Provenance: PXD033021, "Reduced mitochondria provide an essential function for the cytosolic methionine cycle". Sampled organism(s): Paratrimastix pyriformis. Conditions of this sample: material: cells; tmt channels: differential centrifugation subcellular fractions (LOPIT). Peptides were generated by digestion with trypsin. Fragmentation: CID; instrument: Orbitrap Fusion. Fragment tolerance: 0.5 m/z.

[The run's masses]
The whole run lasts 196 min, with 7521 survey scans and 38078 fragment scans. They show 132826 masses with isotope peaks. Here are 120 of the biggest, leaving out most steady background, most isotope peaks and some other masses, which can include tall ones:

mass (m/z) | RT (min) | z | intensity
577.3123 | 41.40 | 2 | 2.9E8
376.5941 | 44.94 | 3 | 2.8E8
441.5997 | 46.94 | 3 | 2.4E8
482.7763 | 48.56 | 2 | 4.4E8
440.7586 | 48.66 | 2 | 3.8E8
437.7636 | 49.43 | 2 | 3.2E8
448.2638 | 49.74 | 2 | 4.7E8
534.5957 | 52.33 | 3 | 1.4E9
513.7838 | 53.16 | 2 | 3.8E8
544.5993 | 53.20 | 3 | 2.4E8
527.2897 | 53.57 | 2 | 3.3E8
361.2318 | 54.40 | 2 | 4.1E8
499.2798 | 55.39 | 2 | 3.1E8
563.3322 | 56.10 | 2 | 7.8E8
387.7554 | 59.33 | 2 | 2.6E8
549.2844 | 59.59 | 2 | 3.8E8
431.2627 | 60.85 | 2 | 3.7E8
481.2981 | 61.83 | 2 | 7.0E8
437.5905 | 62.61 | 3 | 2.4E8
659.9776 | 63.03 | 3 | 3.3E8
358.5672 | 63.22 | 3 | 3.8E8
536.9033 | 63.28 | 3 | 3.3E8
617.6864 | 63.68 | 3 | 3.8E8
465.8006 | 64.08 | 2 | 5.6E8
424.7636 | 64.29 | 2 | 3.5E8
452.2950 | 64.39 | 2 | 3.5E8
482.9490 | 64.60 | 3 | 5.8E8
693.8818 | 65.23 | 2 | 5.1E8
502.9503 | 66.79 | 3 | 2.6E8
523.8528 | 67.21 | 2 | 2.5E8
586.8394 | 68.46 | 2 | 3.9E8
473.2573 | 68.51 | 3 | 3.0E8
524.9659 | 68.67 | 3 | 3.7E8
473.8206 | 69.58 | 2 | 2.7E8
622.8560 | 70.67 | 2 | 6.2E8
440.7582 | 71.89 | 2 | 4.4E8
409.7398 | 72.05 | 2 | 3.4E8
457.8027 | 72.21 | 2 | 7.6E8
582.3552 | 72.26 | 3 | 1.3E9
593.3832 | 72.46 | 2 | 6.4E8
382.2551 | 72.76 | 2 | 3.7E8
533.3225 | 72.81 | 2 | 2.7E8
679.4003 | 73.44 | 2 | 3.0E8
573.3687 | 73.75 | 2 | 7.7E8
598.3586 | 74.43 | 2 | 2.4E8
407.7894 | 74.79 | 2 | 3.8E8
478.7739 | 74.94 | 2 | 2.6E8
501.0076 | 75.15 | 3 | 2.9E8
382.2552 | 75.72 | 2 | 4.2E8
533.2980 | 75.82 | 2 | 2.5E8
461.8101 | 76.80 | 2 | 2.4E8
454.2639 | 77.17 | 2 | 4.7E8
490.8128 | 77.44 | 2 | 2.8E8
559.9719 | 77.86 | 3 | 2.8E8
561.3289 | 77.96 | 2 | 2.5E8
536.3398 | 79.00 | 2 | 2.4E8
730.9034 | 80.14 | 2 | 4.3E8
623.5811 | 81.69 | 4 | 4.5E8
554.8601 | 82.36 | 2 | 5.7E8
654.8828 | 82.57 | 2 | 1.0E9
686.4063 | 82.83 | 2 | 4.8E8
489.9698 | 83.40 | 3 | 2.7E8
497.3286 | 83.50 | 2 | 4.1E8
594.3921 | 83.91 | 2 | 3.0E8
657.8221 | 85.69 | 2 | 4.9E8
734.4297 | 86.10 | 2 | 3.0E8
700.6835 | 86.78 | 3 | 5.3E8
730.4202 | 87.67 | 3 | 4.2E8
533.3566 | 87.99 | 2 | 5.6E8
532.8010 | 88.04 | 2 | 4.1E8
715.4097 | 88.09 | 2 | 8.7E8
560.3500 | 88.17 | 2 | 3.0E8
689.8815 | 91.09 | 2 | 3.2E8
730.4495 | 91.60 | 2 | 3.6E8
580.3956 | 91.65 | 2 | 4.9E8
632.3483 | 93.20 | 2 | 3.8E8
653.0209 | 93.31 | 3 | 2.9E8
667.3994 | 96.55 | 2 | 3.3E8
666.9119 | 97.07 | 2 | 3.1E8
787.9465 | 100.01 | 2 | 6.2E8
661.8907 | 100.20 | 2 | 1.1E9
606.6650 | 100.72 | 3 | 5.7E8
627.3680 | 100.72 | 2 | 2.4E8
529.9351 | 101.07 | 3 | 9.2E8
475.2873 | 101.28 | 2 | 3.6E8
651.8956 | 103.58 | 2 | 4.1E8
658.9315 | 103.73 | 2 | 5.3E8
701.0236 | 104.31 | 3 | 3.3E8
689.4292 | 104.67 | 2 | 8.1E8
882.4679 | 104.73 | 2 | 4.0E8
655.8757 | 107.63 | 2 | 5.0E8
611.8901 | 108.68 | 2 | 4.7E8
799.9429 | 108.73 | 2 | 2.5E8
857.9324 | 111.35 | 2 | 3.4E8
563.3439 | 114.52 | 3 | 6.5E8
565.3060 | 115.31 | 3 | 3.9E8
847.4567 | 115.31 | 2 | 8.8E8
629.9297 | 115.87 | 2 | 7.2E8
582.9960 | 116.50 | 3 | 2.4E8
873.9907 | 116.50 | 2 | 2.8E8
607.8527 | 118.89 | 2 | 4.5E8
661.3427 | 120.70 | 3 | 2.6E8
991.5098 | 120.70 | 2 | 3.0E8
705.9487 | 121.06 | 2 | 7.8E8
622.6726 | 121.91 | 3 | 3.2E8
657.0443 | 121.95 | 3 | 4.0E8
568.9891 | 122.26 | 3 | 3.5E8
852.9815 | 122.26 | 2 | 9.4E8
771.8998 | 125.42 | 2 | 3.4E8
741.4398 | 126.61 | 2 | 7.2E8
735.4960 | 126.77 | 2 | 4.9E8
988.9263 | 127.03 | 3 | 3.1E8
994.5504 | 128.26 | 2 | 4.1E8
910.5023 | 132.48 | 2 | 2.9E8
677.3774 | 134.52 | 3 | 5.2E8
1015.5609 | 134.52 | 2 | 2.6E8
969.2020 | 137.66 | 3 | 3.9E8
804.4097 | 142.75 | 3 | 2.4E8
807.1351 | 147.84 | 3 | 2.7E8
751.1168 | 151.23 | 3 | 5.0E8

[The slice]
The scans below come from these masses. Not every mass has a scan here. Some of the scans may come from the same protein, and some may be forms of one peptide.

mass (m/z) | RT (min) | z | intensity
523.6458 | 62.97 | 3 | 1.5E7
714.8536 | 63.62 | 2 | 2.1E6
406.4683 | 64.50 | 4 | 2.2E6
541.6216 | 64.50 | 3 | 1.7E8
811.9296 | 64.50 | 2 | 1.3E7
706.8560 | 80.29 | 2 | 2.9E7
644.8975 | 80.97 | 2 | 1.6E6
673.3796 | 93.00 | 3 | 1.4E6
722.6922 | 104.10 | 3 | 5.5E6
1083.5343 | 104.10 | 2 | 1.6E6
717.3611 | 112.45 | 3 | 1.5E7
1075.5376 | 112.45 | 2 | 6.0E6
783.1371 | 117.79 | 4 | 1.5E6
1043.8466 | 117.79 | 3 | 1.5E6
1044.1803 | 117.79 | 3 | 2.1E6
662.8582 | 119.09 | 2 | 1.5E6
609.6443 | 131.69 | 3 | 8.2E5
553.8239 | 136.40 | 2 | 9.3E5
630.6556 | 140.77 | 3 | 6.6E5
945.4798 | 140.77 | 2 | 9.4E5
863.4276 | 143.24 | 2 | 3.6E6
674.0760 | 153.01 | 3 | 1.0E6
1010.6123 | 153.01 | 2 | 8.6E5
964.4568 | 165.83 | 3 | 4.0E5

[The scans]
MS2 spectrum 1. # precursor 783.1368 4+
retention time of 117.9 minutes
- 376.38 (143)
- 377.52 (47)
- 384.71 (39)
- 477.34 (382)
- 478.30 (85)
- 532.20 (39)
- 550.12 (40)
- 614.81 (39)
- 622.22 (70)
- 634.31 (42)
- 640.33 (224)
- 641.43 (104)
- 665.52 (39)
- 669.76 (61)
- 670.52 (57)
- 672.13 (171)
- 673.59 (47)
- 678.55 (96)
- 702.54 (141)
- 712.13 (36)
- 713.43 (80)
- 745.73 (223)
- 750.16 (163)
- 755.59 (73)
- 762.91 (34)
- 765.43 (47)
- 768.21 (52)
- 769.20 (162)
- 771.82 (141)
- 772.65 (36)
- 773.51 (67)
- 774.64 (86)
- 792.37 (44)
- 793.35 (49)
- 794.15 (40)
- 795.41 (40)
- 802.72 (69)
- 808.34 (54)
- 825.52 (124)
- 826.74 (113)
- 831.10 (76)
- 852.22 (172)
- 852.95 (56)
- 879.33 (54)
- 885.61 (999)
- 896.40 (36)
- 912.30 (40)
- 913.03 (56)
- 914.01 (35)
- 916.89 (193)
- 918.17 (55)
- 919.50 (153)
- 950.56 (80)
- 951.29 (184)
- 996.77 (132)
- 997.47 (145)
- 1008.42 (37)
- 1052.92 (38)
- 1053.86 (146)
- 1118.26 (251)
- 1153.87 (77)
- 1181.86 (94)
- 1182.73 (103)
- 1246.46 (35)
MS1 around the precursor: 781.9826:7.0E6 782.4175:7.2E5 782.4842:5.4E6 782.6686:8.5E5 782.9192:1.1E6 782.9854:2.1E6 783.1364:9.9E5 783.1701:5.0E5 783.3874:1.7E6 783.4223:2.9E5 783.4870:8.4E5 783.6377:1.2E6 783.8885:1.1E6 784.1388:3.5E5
Interpreted peaks: y1+ +K[+229.1629] at 376.38 | y2+ +T at 477.34 | y3+ +Y at 640.33 | y5+ +GQ at 825.52 | y6+ +A at 896.40 | y14++ at 951.29 | b5+ at 792.37 | b13++ at 852.22 | b14++ +E at 916.89 | b15++ +C[+57.0215] at 996.77 | b19++ at 1181.86 | b11-H2O++ at 713.43 | y1+ isotope at 377.52 | y2+ isotope at 478.30 | y3+ isotope at 641.43
Best hit: [+229.1629]-LAAFC[+57.0215]HAVEQSC[+57.0215]VEC[+57.0215]IEAGQYTK[+229.1629]
How sure: 99%

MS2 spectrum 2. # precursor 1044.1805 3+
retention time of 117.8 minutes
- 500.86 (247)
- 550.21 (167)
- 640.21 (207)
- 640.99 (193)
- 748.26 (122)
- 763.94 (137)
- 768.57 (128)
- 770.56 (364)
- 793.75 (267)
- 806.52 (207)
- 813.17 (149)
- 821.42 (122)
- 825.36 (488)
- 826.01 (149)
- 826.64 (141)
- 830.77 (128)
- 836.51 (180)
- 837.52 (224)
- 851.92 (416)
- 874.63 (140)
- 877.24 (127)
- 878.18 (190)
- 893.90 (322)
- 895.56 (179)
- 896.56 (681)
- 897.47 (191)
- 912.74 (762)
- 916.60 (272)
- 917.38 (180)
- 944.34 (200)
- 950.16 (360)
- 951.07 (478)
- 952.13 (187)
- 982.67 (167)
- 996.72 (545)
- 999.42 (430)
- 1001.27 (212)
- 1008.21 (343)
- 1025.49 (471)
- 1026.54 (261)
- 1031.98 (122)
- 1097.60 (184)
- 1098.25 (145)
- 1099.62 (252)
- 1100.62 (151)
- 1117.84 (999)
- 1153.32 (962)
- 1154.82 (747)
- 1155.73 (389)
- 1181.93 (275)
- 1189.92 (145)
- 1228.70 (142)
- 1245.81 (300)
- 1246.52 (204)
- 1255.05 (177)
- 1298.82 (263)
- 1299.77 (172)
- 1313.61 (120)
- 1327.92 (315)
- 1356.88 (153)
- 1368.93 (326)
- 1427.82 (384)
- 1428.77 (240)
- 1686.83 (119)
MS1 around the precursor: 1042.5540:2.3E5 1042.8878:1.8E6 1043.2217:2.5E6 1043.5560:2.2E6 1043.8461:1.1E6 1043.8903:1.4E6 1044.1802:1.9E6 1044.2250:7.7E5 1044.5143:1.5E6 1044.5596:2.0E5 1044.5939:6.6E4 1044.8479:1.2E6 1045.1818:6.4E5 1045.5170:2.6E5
Interpreted peaks: y3+ +YTK[+229.1629] at 640.21 | y4+ +Q at 768.57 | y5+ +G at 825.36 | y6+ +A at 896.56 | y7+ +E at 1025.49 | y9+ +C[+57.0215]I at 1298.82 | y10+ +E at 1427.82 | y11++ +V at 763.94 | y12+ +C[+57.0215] at 1686.83 | b7++ at 500.86 | b8+ +V at 1099.62 | b9+ +E at 1228.70 | b10+ +Q at 1356.88 | b13++ +SC[+57.0215]V at 851.92 | b14++ +E at 916.60 | b15++ +C[+57.0215] at 996.72 | b17++ +IE at 1117.84 | b18++ +A at 1153.32 | b19++ +G at 1181.93 | b20++ +Q at 1245.81 | b7-H2O+ at 982.67 | b22-H2O++ at 1368.93 | y6+ isotope at 897.47 | y7+ isotope at 1026.54 | b8+ isotope at 1100.62 | y9+ isotope at 1299.77 | y10+ isotope at 1428.77
Best hit: [+229.1629]-LAAFC[+57.0215]HAVEQSC[+57.0215]VEC[+57.0215]IEAGQYTK[+229.1629] selected as M+1
How sure: 99%

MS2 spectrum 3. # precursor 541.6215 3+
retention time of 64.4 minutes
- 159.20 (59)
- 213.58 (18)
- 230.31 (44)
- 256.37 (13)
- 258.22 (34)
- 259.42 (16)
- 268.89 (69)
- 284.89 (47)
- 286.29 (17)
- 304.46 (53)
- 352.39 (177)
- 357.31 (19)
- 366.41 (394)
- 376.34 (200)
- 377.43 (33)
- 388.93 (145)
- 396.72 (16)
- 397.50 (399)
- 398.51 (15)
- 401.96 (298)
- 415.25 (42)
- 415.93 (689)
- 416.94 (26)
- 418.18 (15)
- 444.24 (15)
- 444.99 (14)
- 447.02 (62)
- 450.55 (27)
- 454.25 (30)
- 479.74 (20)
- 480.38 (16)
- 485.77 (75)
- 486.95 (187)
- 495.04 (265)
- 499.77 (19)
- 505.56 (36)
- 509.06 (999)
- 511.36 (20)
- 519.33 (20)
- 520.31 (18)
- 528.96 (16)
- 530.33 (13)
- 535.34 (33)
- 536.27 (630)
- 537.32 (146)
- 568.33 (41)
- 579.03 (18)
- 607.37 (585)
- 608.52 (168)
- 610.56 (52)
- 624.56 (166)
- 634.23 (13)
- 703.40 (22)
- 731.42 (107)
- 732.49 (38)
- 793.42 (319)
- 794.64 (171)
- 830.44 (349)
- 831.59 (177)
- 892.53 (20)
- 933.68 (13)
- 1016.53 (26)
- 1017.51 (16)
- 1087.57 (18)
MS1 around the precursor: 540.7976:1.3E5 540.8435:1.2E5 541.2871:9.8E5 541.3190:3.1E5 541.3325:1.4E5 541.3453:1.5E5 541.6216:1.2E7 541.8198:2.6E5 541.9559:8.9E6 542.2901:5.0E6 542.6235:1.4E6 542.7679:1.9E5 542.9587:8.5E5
Interpreted peaks: y1+ +K[+229.1629] at 376.34 | y2+ +C[+57.0215] at 536.27 | y2++ at 268.89 | y3+ +A at 607.37 | y4+ +W at 793.42 | y4++ at 397.50 | y5+ +V at 892.53 | y5++ at 447.02 | b2+ +[+229.1629]-SH at 454.25 | b3+ +G at 511.36 | b4+ +G at 568.33 | b4++ at 284.89 | b5+ +Y at 731.42 | b5++ at 366.41 | b6+ +V at 830.44 | b6++ at 415.93 | b7+ +W at 1016.53 | b7++ at 509.06 | b8+ +A at 1087.57 | b9++ +C[+57.0215] at 624.56 | b8-H2O++ at 535.34 | immonium W at 159.20 | y1+ isotope at 377.43 | y2+ isotope at 537.32 | y3+ isotope at 608.52 | b5+ isotope at 732.49 | b6+ isotope at 831.59 | b7+ isotope at 1017.51
Best hit: [+229.1629]-SHGGYVWAC[+57.0215]K[+229.1629]
How sure: 99%

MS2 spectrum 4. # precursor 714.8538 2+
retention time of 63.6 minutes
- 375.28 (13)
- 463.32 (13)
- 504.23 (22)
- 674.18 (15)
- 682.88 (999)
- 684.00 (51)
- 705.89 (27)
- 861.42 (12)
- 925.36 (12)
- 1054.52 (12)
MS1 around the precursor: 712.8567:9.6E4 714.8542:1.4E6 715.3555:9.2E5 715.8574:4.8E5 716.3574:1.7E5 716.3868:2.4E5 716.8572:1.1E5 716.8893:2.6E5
Interpreted peaks: y3+ +SIR at 375.28 | y4+ +E at 504.23 | b6+ at 925.36 | b7+ +E at 1054.52 | precursor-H2O++ at 705.89
Best hit: [+229.1629]-GM[+15.9949]FNTEESIR
How sure: 60%

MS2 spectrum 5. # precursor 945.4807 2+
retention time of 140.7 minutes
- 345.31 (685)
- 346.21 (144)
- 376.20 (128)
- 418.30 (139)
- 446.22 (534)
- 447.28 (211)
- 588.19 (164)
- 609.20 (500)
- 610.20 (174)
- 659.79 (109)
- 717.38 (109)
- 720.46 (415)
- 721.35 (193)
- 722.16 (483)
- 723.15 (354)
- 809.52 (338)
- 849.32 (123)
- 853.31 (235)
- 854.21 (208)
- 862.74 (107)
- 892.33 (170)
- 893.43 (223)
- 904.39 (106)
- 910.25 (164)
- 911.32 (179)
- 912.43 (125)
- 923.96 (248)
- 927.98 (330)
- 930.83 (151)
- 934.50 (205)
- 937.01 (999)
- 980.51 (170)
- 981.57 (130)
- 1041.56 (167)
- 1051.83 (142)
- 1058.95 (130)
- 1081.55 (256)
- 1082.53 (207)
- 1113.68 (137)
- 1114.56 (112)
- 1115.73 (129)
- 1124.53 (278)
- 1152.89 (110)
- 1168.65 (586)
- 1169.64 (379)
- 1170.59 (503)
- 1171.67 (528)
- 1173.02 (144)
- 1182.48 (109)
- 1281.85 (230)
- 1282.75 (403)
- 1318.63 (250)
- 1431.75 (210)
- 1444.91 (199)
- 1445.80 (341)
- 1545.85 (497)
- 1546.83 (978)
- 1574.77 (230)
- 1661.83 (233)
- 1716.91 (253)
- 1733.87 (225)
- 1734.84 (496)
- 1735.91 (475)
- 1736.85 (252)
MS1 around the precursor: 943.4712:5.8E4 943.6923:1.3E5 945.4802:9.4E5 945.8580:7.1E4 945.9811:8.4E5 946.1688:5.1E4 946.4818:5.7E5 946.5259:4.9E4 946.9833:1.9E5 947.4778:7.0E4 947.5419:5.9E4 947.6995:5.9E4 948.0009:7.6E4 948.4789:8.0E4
Interpreted peaks: y3+ +AVR at 345.31 | y6+ +FLD at 720.46 | y7+ +E at 849.32 | y8+ +M at 980.51 | y9+ +T at 1081.55 | y10+ +S at 1168.65 | y11+ +L at 1281.85 | y12+ +Y at 1444.91 | b2+ +[+229.1629]-SE at 446.22 | b3+ +Y at 609.20 | b5+ +LS at 809.52 | b7+ +TM at 1041.56 | b8+ +E at 1170.59 | b11+ +FLD at 1545.85 | b6-H2O+ at 892.33 | a2+ at 418.30 | b2+ isotope at 447.28 | b3+ isotope at 610.20 | y6+ isotope at 721.35 | y8+ isotope at 981.57 | y9+ isotope at 1082.53 | y10+ isotope at 1169.64
Best hit: [+229.1629]-SEYLSTMEFLDAVR
How sure: 99%

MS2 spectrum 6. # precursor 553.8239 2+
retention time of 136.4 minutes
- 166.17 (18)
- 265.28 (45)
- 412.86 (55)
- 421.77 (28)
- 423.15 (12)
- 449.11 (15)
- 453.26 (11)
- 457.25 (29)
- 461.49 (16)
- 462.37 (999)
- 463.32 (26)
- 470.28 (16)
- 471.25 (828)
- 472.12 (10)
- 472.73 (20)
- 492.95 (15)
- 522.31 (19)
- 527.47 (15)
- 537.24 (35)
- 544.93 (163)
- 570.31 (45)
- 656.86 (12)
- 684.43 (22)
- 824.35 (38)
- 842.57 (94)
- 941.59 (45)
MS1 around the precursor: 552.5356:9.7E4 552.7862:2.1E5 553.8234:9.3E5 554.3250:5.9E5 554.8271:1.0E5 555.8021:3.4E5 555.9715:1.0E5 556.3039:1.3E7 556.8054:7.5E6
Interpreted peaks: y1+ +F at 166.17 | y2+ +V at 265.28 | y5+ +NGT at 537.24 | b2+ +[+229.1629]-NI at 457.25 | b3+ +L at 570.31 | b4+ +N at 684.43 | b6+ +GT at 842.57 | b7+ +V at 941.59 | b6-H2O+ at 824.35 | precursor-H2O++ at 544.93
Best hit: [+229.1629]-NILNGTVF
How sure: 99%

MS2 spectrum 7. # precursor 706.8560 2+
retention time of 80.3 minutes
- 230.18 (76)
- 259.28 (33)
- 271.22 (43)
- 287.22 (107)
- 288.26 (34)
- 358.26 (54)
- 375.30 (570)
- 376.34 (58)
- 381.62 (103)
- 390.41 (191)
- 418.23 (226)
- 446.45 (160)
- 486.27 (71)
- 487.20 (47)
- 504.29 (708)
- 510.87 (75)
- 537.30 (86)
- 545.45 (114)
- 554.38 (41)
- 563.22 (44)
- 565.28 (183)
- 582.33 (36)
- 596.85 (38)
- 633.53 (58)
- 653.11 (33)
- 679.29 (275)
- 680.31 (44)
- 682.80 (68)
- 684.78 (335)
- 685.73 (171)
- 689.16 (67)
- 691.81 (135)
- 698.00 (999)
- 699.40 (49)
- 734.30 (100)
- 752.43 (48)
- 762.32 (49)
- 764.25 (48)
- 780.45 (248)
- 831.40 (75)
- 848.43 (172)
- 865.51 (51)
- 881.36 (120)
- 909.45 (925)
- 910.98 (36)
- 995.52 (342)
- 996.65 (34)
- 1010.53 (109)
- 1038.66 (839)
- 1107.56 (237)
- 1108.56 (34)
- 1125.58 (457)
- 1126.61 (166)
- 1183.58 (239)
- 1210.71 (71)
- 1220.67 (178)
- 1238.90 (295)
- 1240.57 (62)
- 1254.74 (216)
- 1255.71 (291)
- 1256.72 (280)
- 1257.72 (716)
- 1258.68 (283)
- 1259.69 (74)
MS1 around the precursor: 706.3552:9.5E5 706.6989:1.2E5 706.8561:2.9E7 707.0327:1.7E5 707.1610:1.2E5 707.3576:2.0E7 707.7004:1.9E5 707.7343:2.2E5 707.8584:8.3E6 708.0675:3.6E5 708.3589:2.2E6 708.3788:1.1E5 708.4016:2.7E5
Interpreted peaks: y2+ +IR at 288.26 | y3+ +S at 375.30 | y4+ +E at 504.29 | y6+ +TE at 734.30 | y7+ +N at 848.43 | y8+ +F at 995.52 | b1+ +[+229.1629]-G at 287.22 | b2+ +M at 418.23 | b3+ +F at 565.28 | b4+ +N at 679.29 | b5+ +T at 780.45 | b6+ +E at 909.45 | b7+ +E at 1038.66 | b8+ +S at 1125.58 | y2-NH3+ at 271.22 | y3-NH3+ at 358.26 | y4-H2O+ at 486.27 | y7-NH3+ at 831.40 | b8-H2O+ at 1107.56 | b9-H2O+ at 1220.67 | a1+ at 259.28 | a2+ at 390.41 | a3+ at 537.30 | a5+ at 752.43 | a7+ at 1010.53 | a9+ at 1210.71 | precursor-H2O++ at 698.00 | y3+ isotope at 376.34 | b4+ isotope at 680.31 | y8+ isotope at 996.65
Best hit: [+229.1629]-GMFNTEESIR
How sure: 99%

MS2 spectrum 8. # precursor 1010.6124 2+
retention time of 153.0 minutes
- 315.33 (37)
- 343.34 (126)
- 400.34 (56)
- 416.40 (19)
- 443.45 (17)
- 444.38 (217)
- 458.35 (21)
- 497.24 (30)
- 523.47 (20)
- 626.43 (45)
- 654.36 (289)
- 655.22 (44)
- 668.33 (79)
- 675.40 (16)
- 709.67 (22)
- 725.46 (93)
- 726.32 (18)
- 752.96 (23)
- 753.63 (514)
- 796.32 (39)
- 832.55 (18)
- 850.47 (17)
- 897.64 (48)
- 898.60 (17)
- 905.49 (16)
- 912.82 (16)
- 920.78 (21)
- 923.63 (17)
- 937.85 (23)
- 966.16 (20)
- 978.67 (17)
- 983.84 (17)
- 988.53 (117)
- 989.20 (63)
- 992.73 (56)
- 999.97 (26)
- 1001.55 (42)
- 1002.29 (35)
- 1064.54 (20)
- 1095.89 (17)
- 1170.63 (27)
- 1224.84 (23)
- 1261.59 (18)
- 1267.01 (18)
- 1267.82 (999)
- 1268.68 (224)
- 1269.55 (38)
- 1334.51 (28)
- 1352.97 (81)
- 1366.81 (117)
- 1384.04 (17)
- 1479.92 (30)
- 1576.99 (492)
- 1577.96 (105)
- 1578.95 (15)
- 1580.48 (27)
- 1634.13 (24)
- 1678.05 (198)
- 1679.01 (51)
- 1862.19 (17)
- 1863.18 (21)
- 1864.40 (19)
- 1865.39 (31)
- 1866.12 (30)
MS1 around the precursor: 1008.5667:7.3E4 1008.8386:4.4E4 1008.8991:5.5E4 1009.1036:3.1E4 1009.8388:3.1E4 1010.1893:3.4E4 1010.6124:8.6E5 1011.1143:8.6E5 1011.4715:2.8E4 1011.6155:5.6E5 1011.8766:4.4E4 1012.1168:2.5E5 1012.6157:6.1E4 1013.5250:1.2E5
Interpreted peaks: y4+ at 458.35 | y8+ at 897.64 | y10+ +SW at 1170.63 | y11+ +P at 1267.82 | y12+ +V at 1366.81 | y13+ +L at 1479.92 | y14+ +P at 1576.99 | y15+ +T at 1678.05 | b1+ +[+229.1629]-I at 343.34 | b2+ +T at 444.38 | b4+ +PL at 654.36 | b5+ +V at 753.63 | b7+ +PS at 937.85 | b9+ +WT at 1224.84 | b10+ +Q at 1352.97 | a1+ at 315.33 | a2+ at 416.40 | a4+ at 626.43 | a5+ at 725.46 | b4+ isotope at 655.22 | y8+ isotope at 898.60 | y11+ isotope at 1268.68 | y14+ isotope at 1577.96 | y15+ isotope at 1679.01
Best hit: [+229.1629]-ITPLVPSWTQPIIIGR
How sure: 99%

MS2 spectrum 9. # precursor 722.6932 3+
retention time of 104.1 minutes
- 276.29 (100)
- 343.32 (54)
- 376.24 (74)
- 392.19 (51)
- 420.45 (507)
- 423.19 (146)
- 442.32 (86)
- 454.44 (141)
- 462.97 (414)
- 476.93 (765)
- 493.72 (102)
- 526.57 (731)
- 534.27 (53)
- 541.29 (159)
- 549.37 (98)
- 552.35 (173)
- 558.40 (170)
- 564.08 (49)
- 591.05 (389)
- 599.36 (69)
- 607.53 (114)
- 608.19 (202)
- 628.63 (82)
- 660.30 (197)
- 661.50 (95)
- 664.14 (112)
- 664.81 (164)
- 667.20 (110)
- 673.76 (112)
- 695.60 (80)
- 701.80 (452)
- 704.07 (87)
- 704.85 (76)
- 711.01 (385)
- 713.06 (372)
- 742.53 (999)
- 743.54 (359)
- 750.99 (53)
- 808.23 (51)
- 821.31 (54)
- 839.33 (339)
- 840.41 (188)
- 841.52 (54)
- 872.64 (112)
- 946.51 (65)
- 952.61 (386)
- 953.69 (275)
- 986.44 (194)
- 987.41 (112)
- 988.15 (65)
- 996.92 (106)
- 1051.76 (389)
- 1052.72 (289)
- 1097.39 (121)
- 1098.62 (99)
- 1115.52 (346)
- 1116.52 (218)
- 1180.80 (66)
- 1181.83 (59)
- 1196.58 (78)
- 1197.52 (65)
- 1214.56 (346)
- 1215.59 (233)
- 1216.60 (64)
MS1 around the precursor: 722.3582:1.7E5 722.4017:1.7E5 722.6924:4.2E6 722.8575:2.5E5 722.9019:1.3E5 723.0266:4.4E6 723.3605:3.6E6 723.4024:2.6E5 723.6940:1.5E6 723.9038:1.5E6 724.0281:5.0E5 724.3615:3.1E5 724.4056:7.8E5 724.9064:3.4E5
Interpreted peaks: y2+ +TR at 276.29 | y3+ +M[+15.9949] at 423.19 | y4+ +E at 552.35 | y7+ +DGD at 839.33 | y8+ +M[+15.9949] at 986.44 | y8++ at 493.72 | y9+ +E at 1115.52 | y9++ at 558.40 | y10+ +V at 1214.56 | y10++ at 608.19 | y12++ +PI at 713.06 | b1+ +[+229.1629]-I at 343.32 | b2+ +V at 442.32 | b4+ +VS at 628.63 | b5+ +N at 742.53 | b7+ +PI at 952.61 | b7++ at 476.93 | b8+ +V at 1051.76 | b8++ at 526.57 | b9+ +E at 1180.80 | b9++ at 591.05 | b13++ at 808.23 | b14++ +E at 872.64 | b16++ +M[+15.9949]T at 996.92 | y4-H2O+ at 534.27 | y7-H2O+ at 821.31 | y9-H2O++ at 549.37 | y10-H2O+ at 1196.58 | y12-H2O++ at 704.07 | y7++ or b6++ at 420.45 | b5+ isotope at 743.54 | y7+ isotope at 840.41 | b7+ isotope at 953.69 | y8+ isotope at 987.41 | b8+ isotope at 1052.72 | y9+ isotope at 1116.52 | b9+ isotope at 1181.83 | y10+ isotope at 1215.59
Best hit: [+229.1629]-IVVSNPIVEM[+15.9949]DGDEM[+15.9949]TR
How sure: 99%

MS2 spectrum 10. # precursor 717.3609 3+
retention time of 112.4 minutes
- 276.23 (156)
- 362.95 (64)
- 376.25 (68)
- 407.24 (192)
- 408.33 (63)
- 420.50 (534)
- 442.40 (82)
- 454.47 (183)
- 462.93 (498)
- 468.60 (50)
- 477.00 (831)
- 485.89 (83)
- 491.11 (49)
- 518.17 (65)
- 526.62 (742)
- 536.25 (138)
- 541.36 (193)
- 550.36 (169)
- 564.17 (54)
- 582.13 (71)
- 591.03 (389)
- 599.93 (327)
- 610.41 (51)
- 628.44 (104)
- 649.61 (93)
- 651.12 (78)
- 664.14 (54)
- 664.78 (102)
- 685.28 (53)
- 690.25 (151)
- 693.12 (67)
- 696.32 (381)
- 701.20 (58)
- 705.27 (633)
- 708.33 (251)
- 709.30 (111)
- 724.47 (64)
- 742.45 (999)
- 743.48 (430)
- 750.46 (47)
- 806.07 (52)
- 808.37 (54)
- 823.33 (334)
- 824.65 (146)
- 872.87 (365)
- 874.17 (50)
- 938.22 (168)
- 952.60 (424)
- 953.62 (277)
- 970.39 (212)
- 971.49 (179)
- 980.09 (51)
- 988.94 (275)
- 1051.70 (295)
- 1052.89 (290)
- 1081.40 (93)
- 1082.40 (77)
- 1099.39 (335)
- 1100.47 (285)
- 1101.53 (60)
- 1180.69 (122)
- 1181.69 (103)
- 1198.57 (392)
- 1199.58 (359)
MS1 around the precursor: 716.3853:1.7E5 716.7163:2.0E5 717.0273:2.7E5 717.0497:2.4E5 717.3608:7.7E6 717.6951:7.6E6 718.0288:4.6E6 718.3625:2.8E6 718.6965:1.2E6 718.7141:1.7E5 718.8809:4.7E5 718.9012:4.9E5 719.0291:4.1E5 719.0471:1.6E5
Against scan 9, the neutral mass is about 16.00 Da lighter. Recurring here: that scan's b5+, b7+, b8+, b8++, b9+, b9++, b14++ and y2+. Shifted by that mass, divided by the ion's charge: that scan's b16++ to 988.94, y3+ to 407.24, y4+ to 536.25, y7+ to 823.33, y8+ to 970.39.
Interpreted peaks: y2+ +TR at 276.23 | y3+ +M at 407.24 | y4+ +E at 536.25 | y6+ +GD at 708.33 | y7+ +D at 823.33 | y8+ +M[+15.9949] at 970.39 | y8++ at 485.89 | y9+ +E at 1099.39 | y9++ at 550.36 | y10+ +V at 1198.57 | y10++ at 599.93 | y12++ +PI at 705.27 | b2+ +[+229.1629]-IV at 442.40 | b3+ +V at 541.36 | b4+ +S at 628.44 | b5+ +N at 742.45 | b7+ +PI at 952.60 | b8+ +V at 1051.70 | b8++ at 526.62 | b9+ +E at 1180.69 | b9++ at 591.03 | b10++ +M[+15.9949] at 664.78 | b12++ +DG at 750.46 | b14++ +DE at 872.87 | b15++ +M at 938.22 | b16++ +T at 988.94 | y4-H2O+ at 518.17 | y6-H2O+ at 690.25 | y9-H2O+ at 1081.40 | b4-H2O+ at 610.41 | b5-H2O+ at 724.47 | y3+ isotope at 408.33 | y6+ isotope at 709.30 | b5+ isotope at 743.48 | b7+ isotope at 953.62 | y9+ isotope at 1100.47 | b9+ isotope at 1181.69 | y10+ isotope at 1199.58
Best hit: [+229.1629]-IVVSNPIVEM[+15.9949]DGDEMTR
How sure: 99%

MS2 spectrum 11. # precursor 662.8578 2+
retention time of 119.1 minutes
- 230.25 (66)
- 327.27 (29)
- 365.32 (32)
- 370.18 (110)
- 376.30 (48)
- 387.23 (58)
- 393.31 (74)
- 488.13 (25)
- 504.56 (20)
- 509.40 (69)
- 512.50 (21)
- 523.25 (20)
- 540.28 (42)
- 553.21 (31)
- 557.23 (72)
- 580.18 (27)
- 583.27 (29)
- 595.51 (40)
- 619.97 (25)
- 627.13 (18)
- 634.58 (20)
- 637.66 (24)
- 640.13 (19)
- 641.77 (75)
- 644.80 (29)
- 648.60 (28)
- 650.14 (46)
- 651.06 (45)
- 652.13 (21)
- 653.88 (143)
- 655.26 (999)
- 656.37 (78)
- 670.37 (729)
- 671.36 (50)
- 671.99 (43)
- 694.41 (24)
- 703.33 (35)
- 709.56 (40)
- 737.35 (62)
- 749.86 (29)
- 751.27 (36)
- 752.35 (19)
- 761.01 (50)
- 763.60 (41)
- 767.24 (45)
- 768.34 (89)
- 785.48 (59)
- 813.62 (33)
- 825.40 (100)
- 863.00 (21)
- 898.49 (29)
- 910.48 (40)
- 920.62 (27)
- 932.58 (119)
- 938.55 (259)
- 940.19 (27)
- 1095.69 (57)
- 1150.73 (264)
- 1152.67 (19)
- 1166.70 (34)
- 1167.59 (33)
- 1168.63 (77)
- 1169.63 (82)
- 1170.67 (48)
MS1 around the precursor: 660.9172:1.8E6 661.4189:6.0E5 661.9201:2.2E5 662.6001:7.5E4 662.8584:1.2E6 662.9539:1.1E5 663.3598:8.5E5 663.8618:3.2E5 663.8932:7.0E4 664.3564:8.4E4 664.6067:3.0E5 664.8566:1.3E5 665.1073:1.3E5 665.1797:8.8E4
Interpreted peaks: y3+ +PN[+0.9840]R at 387.23 | y5+ +GL at 557.23 | y6+ +L at 670.37 | y7+ +D at 785.48 | y8+ +F at 932.58 | b1+ +[+229.1629]-Y at 393.31 | b3+ +FD at 655.26 | b4+ +L at 768.34 | b5+ +G at 825.40 | b6+ +L at 938.55 | b8+ +PN[+0.9840] at 1150.73 | y3-NH3+ at 370.18 | b6-H2O+ at 920.62 | a1+ at 365.32 | precursor-H2O++ at 653.88 | b3+ isotope at 656.37 | y6+ isotope at 671.36
Best hit: [+229.1629]-YFDLGLPN[+0.9840]R
How sure: 98%

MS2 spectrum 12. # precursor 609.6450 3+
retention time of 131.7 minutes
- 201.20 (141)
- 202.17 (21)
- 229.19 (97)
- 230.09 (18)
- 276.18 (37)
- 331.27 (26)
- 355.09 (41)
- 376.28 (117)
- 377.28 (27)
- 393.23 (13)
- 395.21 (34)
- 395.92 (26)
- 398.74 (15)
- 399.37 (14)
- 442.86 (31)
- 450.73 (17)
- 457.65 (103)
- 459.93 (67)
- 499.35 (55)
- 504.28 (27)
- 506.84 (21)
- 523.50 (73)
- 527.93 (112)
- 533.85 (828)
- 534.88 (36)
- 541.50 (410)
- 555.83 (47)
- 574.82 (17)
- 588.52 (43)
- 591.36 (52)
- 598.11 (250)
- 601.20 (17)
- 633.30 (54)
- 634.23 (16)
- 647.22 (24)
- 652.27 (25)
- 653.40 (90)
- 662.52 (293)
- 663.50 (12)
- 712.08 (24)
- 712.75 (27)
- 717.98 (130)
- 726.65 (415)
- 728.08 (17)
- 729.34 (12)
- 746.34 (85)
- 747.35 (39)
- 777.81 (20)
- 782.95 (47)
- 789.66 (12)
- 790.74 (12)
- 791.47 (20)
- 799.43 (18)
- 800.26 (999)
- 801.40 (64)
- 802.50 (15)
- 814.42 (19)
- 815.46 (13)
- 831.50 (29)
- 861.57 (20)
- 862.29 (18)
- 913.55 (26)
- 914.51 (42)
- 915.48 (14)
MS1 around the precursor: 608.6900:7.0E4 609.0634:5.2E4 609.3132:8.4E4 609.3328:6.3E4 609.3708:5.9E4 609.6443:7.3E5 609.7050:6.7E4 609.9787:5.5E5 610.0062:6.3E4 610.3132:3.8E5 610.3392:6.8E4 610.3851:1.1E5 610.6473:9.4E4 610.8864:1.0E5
Interpreted peaks: y1+ +K[+229.1629] at 376.28 | y2+ +F at 523.50 | y5++ +EHE at 459.93 | y6++ +Y at 541.50 | y7++ +I at 598.11 | y8++ +E at 662.52 | y10++ +FQ at 800.26 | y10+++ at 533.85 | b2+ +DI at 229.19 | b4+ +FQ at 504.28 | b5+ +E at 633.30 | b6+ +I at 746.34 | b9++ +YEH at 588.52 | a2+ at 201.20 | y10-H2O+++ or y10-NH3+++ at 527.93 | y9++ or b11++ at 726.65 | y1+ isotope at 377.28 | b5+ isotope at 634.23 | b6+ isotope at 747.35
Best hit: DIFQEIYEHEFK[+229.1629]
How sure: 99%

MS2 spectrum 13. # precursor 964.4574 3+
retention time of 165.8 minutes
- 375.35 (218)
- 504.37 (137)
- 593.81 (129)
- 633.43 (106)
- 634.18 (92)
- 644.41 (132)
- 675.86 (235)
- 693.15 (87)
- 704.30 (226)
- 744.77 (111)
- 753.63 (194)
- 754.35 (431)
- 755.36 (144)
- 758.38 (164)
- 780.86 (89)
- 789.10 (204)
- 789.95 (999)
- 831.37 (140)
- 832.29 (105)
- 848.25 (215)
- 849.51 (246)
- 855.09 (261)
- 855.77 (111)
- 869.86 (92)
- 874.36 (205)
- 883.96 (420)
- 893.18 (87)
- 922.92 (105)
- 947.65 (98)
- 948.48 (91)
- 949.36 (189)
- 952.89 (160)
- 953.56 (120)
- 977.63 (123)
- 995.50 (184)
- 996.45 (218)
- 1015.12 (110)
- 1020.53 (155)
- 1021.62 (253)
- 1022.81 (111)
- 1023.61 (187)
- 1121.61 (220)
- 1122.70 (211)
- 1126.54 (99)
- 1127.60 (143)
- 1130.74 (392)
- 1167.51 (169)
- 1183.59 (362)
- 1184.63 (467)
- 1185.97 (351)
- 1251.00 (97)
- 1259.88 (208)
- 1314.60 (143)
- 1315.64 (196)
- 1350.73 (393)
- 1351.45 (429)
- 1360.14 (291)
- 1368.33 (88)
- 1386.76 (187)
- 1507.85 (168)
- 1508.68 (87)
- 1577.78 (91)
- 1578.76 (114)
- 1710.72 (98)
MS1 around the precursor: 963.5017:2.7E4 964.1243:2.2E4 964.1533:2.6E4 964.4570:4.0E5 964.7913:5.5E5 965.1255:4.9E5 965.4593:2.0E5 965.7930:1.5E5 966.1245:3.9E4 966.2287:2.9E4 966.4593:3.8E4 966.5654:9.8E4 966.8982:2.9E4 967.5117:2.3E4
Relative to scan 7, the neutral mass is about 1478.65 Da heavier. The peaks in common include that scan's y3+, y4+ and y8+.
Interpreted peaks: y3+ +SIR at 375.35 | y4+ +E at 504.37 | y5+ +E at 633.43 | y8+ +FNT at 995.50 | y9+ +M at 1126.54 | y10+ +G at 1183.59 | y11+ +M at 1314.60 | b3+ +[+229.1629]-WEV at 644.41 | b4+ +N at 758.38 | b6+ +N[+0.9840]F at 1020.53 | b7+ +T at 1121.61 | b10+ +TGA at 1350.73 | b12++ +GV at 754.35 | b13+ +A at 1577.78 | b14++ +M at 855.09 | b20-H2O++ at 1185.97
Best hit: [+229.1629]-WEVNN[+0.9840]FTTGAGVAMGMFNTEESIR
How sure: 80%
Not ruled out: [+229.1629]-WEVN[+0.9840]NFTTGAGVAMGMFNTEESIR, 15%
These differ only in where the modification sits.

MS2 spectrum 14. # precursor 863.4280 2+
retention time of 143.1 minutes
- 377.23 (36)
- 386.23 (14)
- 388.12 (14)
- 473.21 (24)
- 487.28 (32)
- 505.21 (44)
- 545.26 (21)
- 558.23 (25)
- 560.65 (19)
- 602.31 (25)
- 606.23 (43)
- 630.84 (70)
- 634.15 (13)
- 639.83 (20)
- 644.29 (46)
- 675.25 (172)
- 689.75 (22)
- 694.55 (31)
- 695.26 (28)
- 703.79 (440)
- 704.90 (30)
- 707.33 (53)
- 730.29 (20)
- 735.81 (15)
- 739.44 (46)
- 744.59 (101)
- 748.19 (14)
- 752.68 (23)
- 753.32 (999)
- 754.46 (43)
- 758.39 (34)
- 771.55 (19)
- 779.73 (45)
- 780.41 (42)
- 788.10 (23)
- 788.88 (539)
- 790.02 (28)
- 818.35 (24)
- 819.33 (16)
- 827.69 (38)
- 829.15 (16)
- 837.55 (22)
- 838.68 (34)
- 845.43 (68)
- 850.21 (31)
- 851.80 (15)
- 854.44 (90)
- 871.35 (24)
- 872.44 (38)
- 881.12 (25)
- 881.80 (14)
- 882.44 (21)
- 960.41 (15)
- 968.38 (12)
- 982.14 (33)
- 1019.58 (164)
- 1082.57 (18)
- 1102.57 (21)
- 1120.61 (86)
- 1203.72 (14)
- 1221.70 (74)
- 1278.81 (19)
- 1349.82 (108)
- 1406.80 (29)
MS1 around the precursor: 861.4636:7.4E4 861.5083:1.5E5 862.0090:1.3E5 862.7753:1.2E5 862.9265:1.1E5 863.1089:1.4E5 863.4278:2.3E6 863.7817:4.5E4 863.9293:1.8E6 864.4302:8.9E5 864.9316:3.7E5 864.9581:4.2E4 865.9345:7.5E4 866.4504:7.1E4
Interpreted peaks: y4+ at 377.23 | y6+ +GA at 505.21 | y7+ +T at 606.23 | y8+ +T at 707.33 | b2+ +[+229.1629]-WE at 545.26 | b3+ +V at 644.29 | b4+ +N at 758.39 | b5+ +N at 872.44 | b6+ +F at 1019.58 | b7+ +T at 1120.61 | b8+ +T at 1221.70 | b10+ +GA at 1349.82 | b11+ +G at 1406.80 | y6-H2O+ at 487.28 | b7-H2O+ at 1102.57 | y9+ or b5-H2O+ at 854.44
Best hit: [+229.1629]-WEVNNFTTGAGVAM
How sure: 99%

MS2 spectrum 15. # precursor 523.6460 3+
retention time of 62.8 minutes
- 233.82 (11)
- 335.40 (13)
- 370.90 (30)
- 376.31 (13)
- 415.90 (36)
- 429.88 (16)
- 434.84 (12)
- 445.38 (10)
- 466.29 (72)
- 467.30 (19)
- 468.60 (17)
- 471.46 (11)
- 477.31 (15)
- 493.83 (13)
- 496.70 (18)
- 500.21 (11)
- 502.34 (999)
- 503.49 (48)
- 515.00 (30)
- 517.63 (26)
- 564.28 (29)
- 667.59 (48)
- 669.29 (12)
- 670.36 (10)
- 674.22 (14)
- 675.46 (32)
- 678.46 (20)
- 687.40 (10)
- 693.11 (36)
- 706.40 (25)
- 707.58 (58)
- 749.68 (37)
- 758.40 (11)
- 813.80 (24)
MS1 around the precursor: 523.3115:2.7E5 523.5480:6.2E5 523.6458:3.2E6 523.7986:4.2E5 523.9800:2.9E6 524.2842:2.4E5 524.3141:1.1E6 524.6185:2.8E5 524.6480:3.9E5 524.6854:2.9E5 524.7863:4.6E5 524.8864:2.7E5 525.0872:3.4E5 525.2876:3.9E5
Interpreted peaks: none made
Best hit: [+229.1629]-RVPLYM[+15.9949]STK[+229.1629]
How sure: 90%

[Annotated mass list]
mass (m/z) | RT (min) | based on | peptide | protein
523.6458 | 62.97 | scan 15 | [+229.1629]-RVPLYM[+15.9949]STK[+229.1629] | Isocitrate dehydrogenase [NADP] (A0ABQ8USP9)
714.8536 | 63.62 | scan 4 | [+229.1629]-GM[+15.9949]FNTEESIR (uncertain) | Isocitrate dehydrogenase [NADP] (A0ABQ8USP9), if the peptide is right
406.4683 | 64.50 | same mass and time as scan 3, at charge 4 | [+229.1629]-SHGGYVWAC[+57.0215]K[+229.1629] | Isocitrate dehydrogenase [NADP] (A0ABQ8USP9)
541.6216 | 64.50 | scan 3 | [+229.1629]-SHGGYVWAC[+57.0215]K[+229.1629] | Isocitrate dehydrogenase [NADP] (A0ABQ8USP9)
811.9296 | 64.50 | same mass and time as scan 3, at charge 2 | [+229.1629]-SHGGYVWAC[+57.0215]K[+229.1629] | Isocitrate dehydrogenase [NADP] (A0ABQ8USP9)
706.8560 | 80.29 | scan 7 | [+229.1629]-GMFNTEESIR | Isocitrate dehydrogenase [NADP] (A0ABQ8USP9)
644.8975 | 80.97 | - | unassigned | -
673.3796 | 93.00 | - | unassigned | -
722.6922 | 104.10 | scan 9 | [+229.1629]-IVVSNPIVEM[+15.9949]DGDEM[+15.9949]TR | Isocitrate dehydrogenase [NADP] (A0ABQ8USP9)
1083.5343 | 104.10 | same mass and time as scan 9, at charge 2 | [+229.1629]-IVVSNPIVEM[+15.9949]DGDEM[+15.9949]TR | Isocitrate dehydrogenase [NADP] (A0ABQ8USP9)
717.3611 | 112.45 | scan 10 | [+229.1629]-IVVSNPIVEM[+15.9949]DGDEMTR | Isocitrate dehydrogenase [NADP] (A0ABQ8USP9)
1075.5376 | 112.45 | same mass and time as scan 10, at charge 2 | [+229.1629]-IVVSNPIVEM[+15.9949]DGDEMTR | Isocitrate dehydrogenase [NADP] (A0ABQ8USP9)
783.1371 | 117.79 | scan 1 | [+229.1629]-LAAFC[+57.0215]HAVEQSC[+57.0215]VEC[+57.0215]IEAGQYTK[+229.1629] | Isocitrate dehydrogenase [NADP] (A0ABQ8USP9)
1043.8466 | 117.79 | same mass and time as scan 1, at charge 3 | [+229.1629]-LAAFC[+57.0215]HAVEQSC[+57.0215]VEC[+57.0215]IEAGQYTK[+229.1629] | Isocitrate dehydrogenase [NADP] (A0ABQ8USP9)
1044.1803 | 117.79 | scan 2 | [+229.1629]-LAAFC[+57.0215]HAVEQSC[+57.0215]VEC[+57.0215]IEAGQYTK[+229.1629] selected as M+1 | Isocitrate dehydrogenase [NADP] (A0ABQ8USP9)
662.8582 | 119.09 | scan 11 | [+229.1629]-YFDLGLPN[+0.9840]R | Isocitrate dehydrogenase [NADP] (A0ABQ8USP9)
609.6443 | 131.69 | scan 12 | DIFQEIYEHEFK[+229.1629] | Isocitrate dehydrogenase [NADP] (A0ABQ8USP9)
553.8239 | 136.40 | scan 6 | [+229.1629]-NILNGTVF | Isocitrate dehydrogenase [NADP] (A0ABQ8USP9)
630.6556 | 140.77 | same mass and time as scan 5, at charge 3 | [+229.1629]-SEYLSTMEFLDAVR | Isocitrate dehydrogenase [NADP] (A0ABQ8USP9)
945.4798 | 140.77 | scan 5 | [+229.1629]-SEYLSTMEFLDAVR | Isocitrate dehydrogenase [NADP] (A0ABQ8USP9)
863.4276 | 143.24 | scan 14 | [+229.1629]-WEVNNFTTGAGVAM | Isocitrate dehydrogenase [NADP] (A0ABQ8USP9)
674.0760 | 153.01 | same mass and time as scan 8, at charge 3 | [+229.1629]-ITPLVPSWTQPIIIGR | Isocitrate dehydrogenase [NADP] (A0ABQ8USP9)
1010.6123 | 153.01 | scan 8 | [+229.1629]-ITPLVPSWTQPIIIGR | Isocitrate dehydrogenase [NADP] (A0ABQ8USP9)
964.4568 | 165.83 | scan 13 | [+229.1629]-WEVNN[+0.9840]FTTGAGVAMGMFNTEESIR (site uncertain) | Isocitrate dehydrogenase [NADP] (A0ABQ8USP9)

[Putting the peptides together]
- Scans 1, 2, 3, 5, 6, 7, 8, 9, 10, 11, 12, 13, 14 and 15: 12 peptides of Isocitrate dehydrogenase [NADP] (PAPYR_1538, A0ABQ8USP9). These scans cover residues 6-22, 43-51, 103-110, 119-134, 168-191, 205-213, 226-237, 262-271, 353-375 and 390-403 of its 415 residues. Scan 4 may belong here too.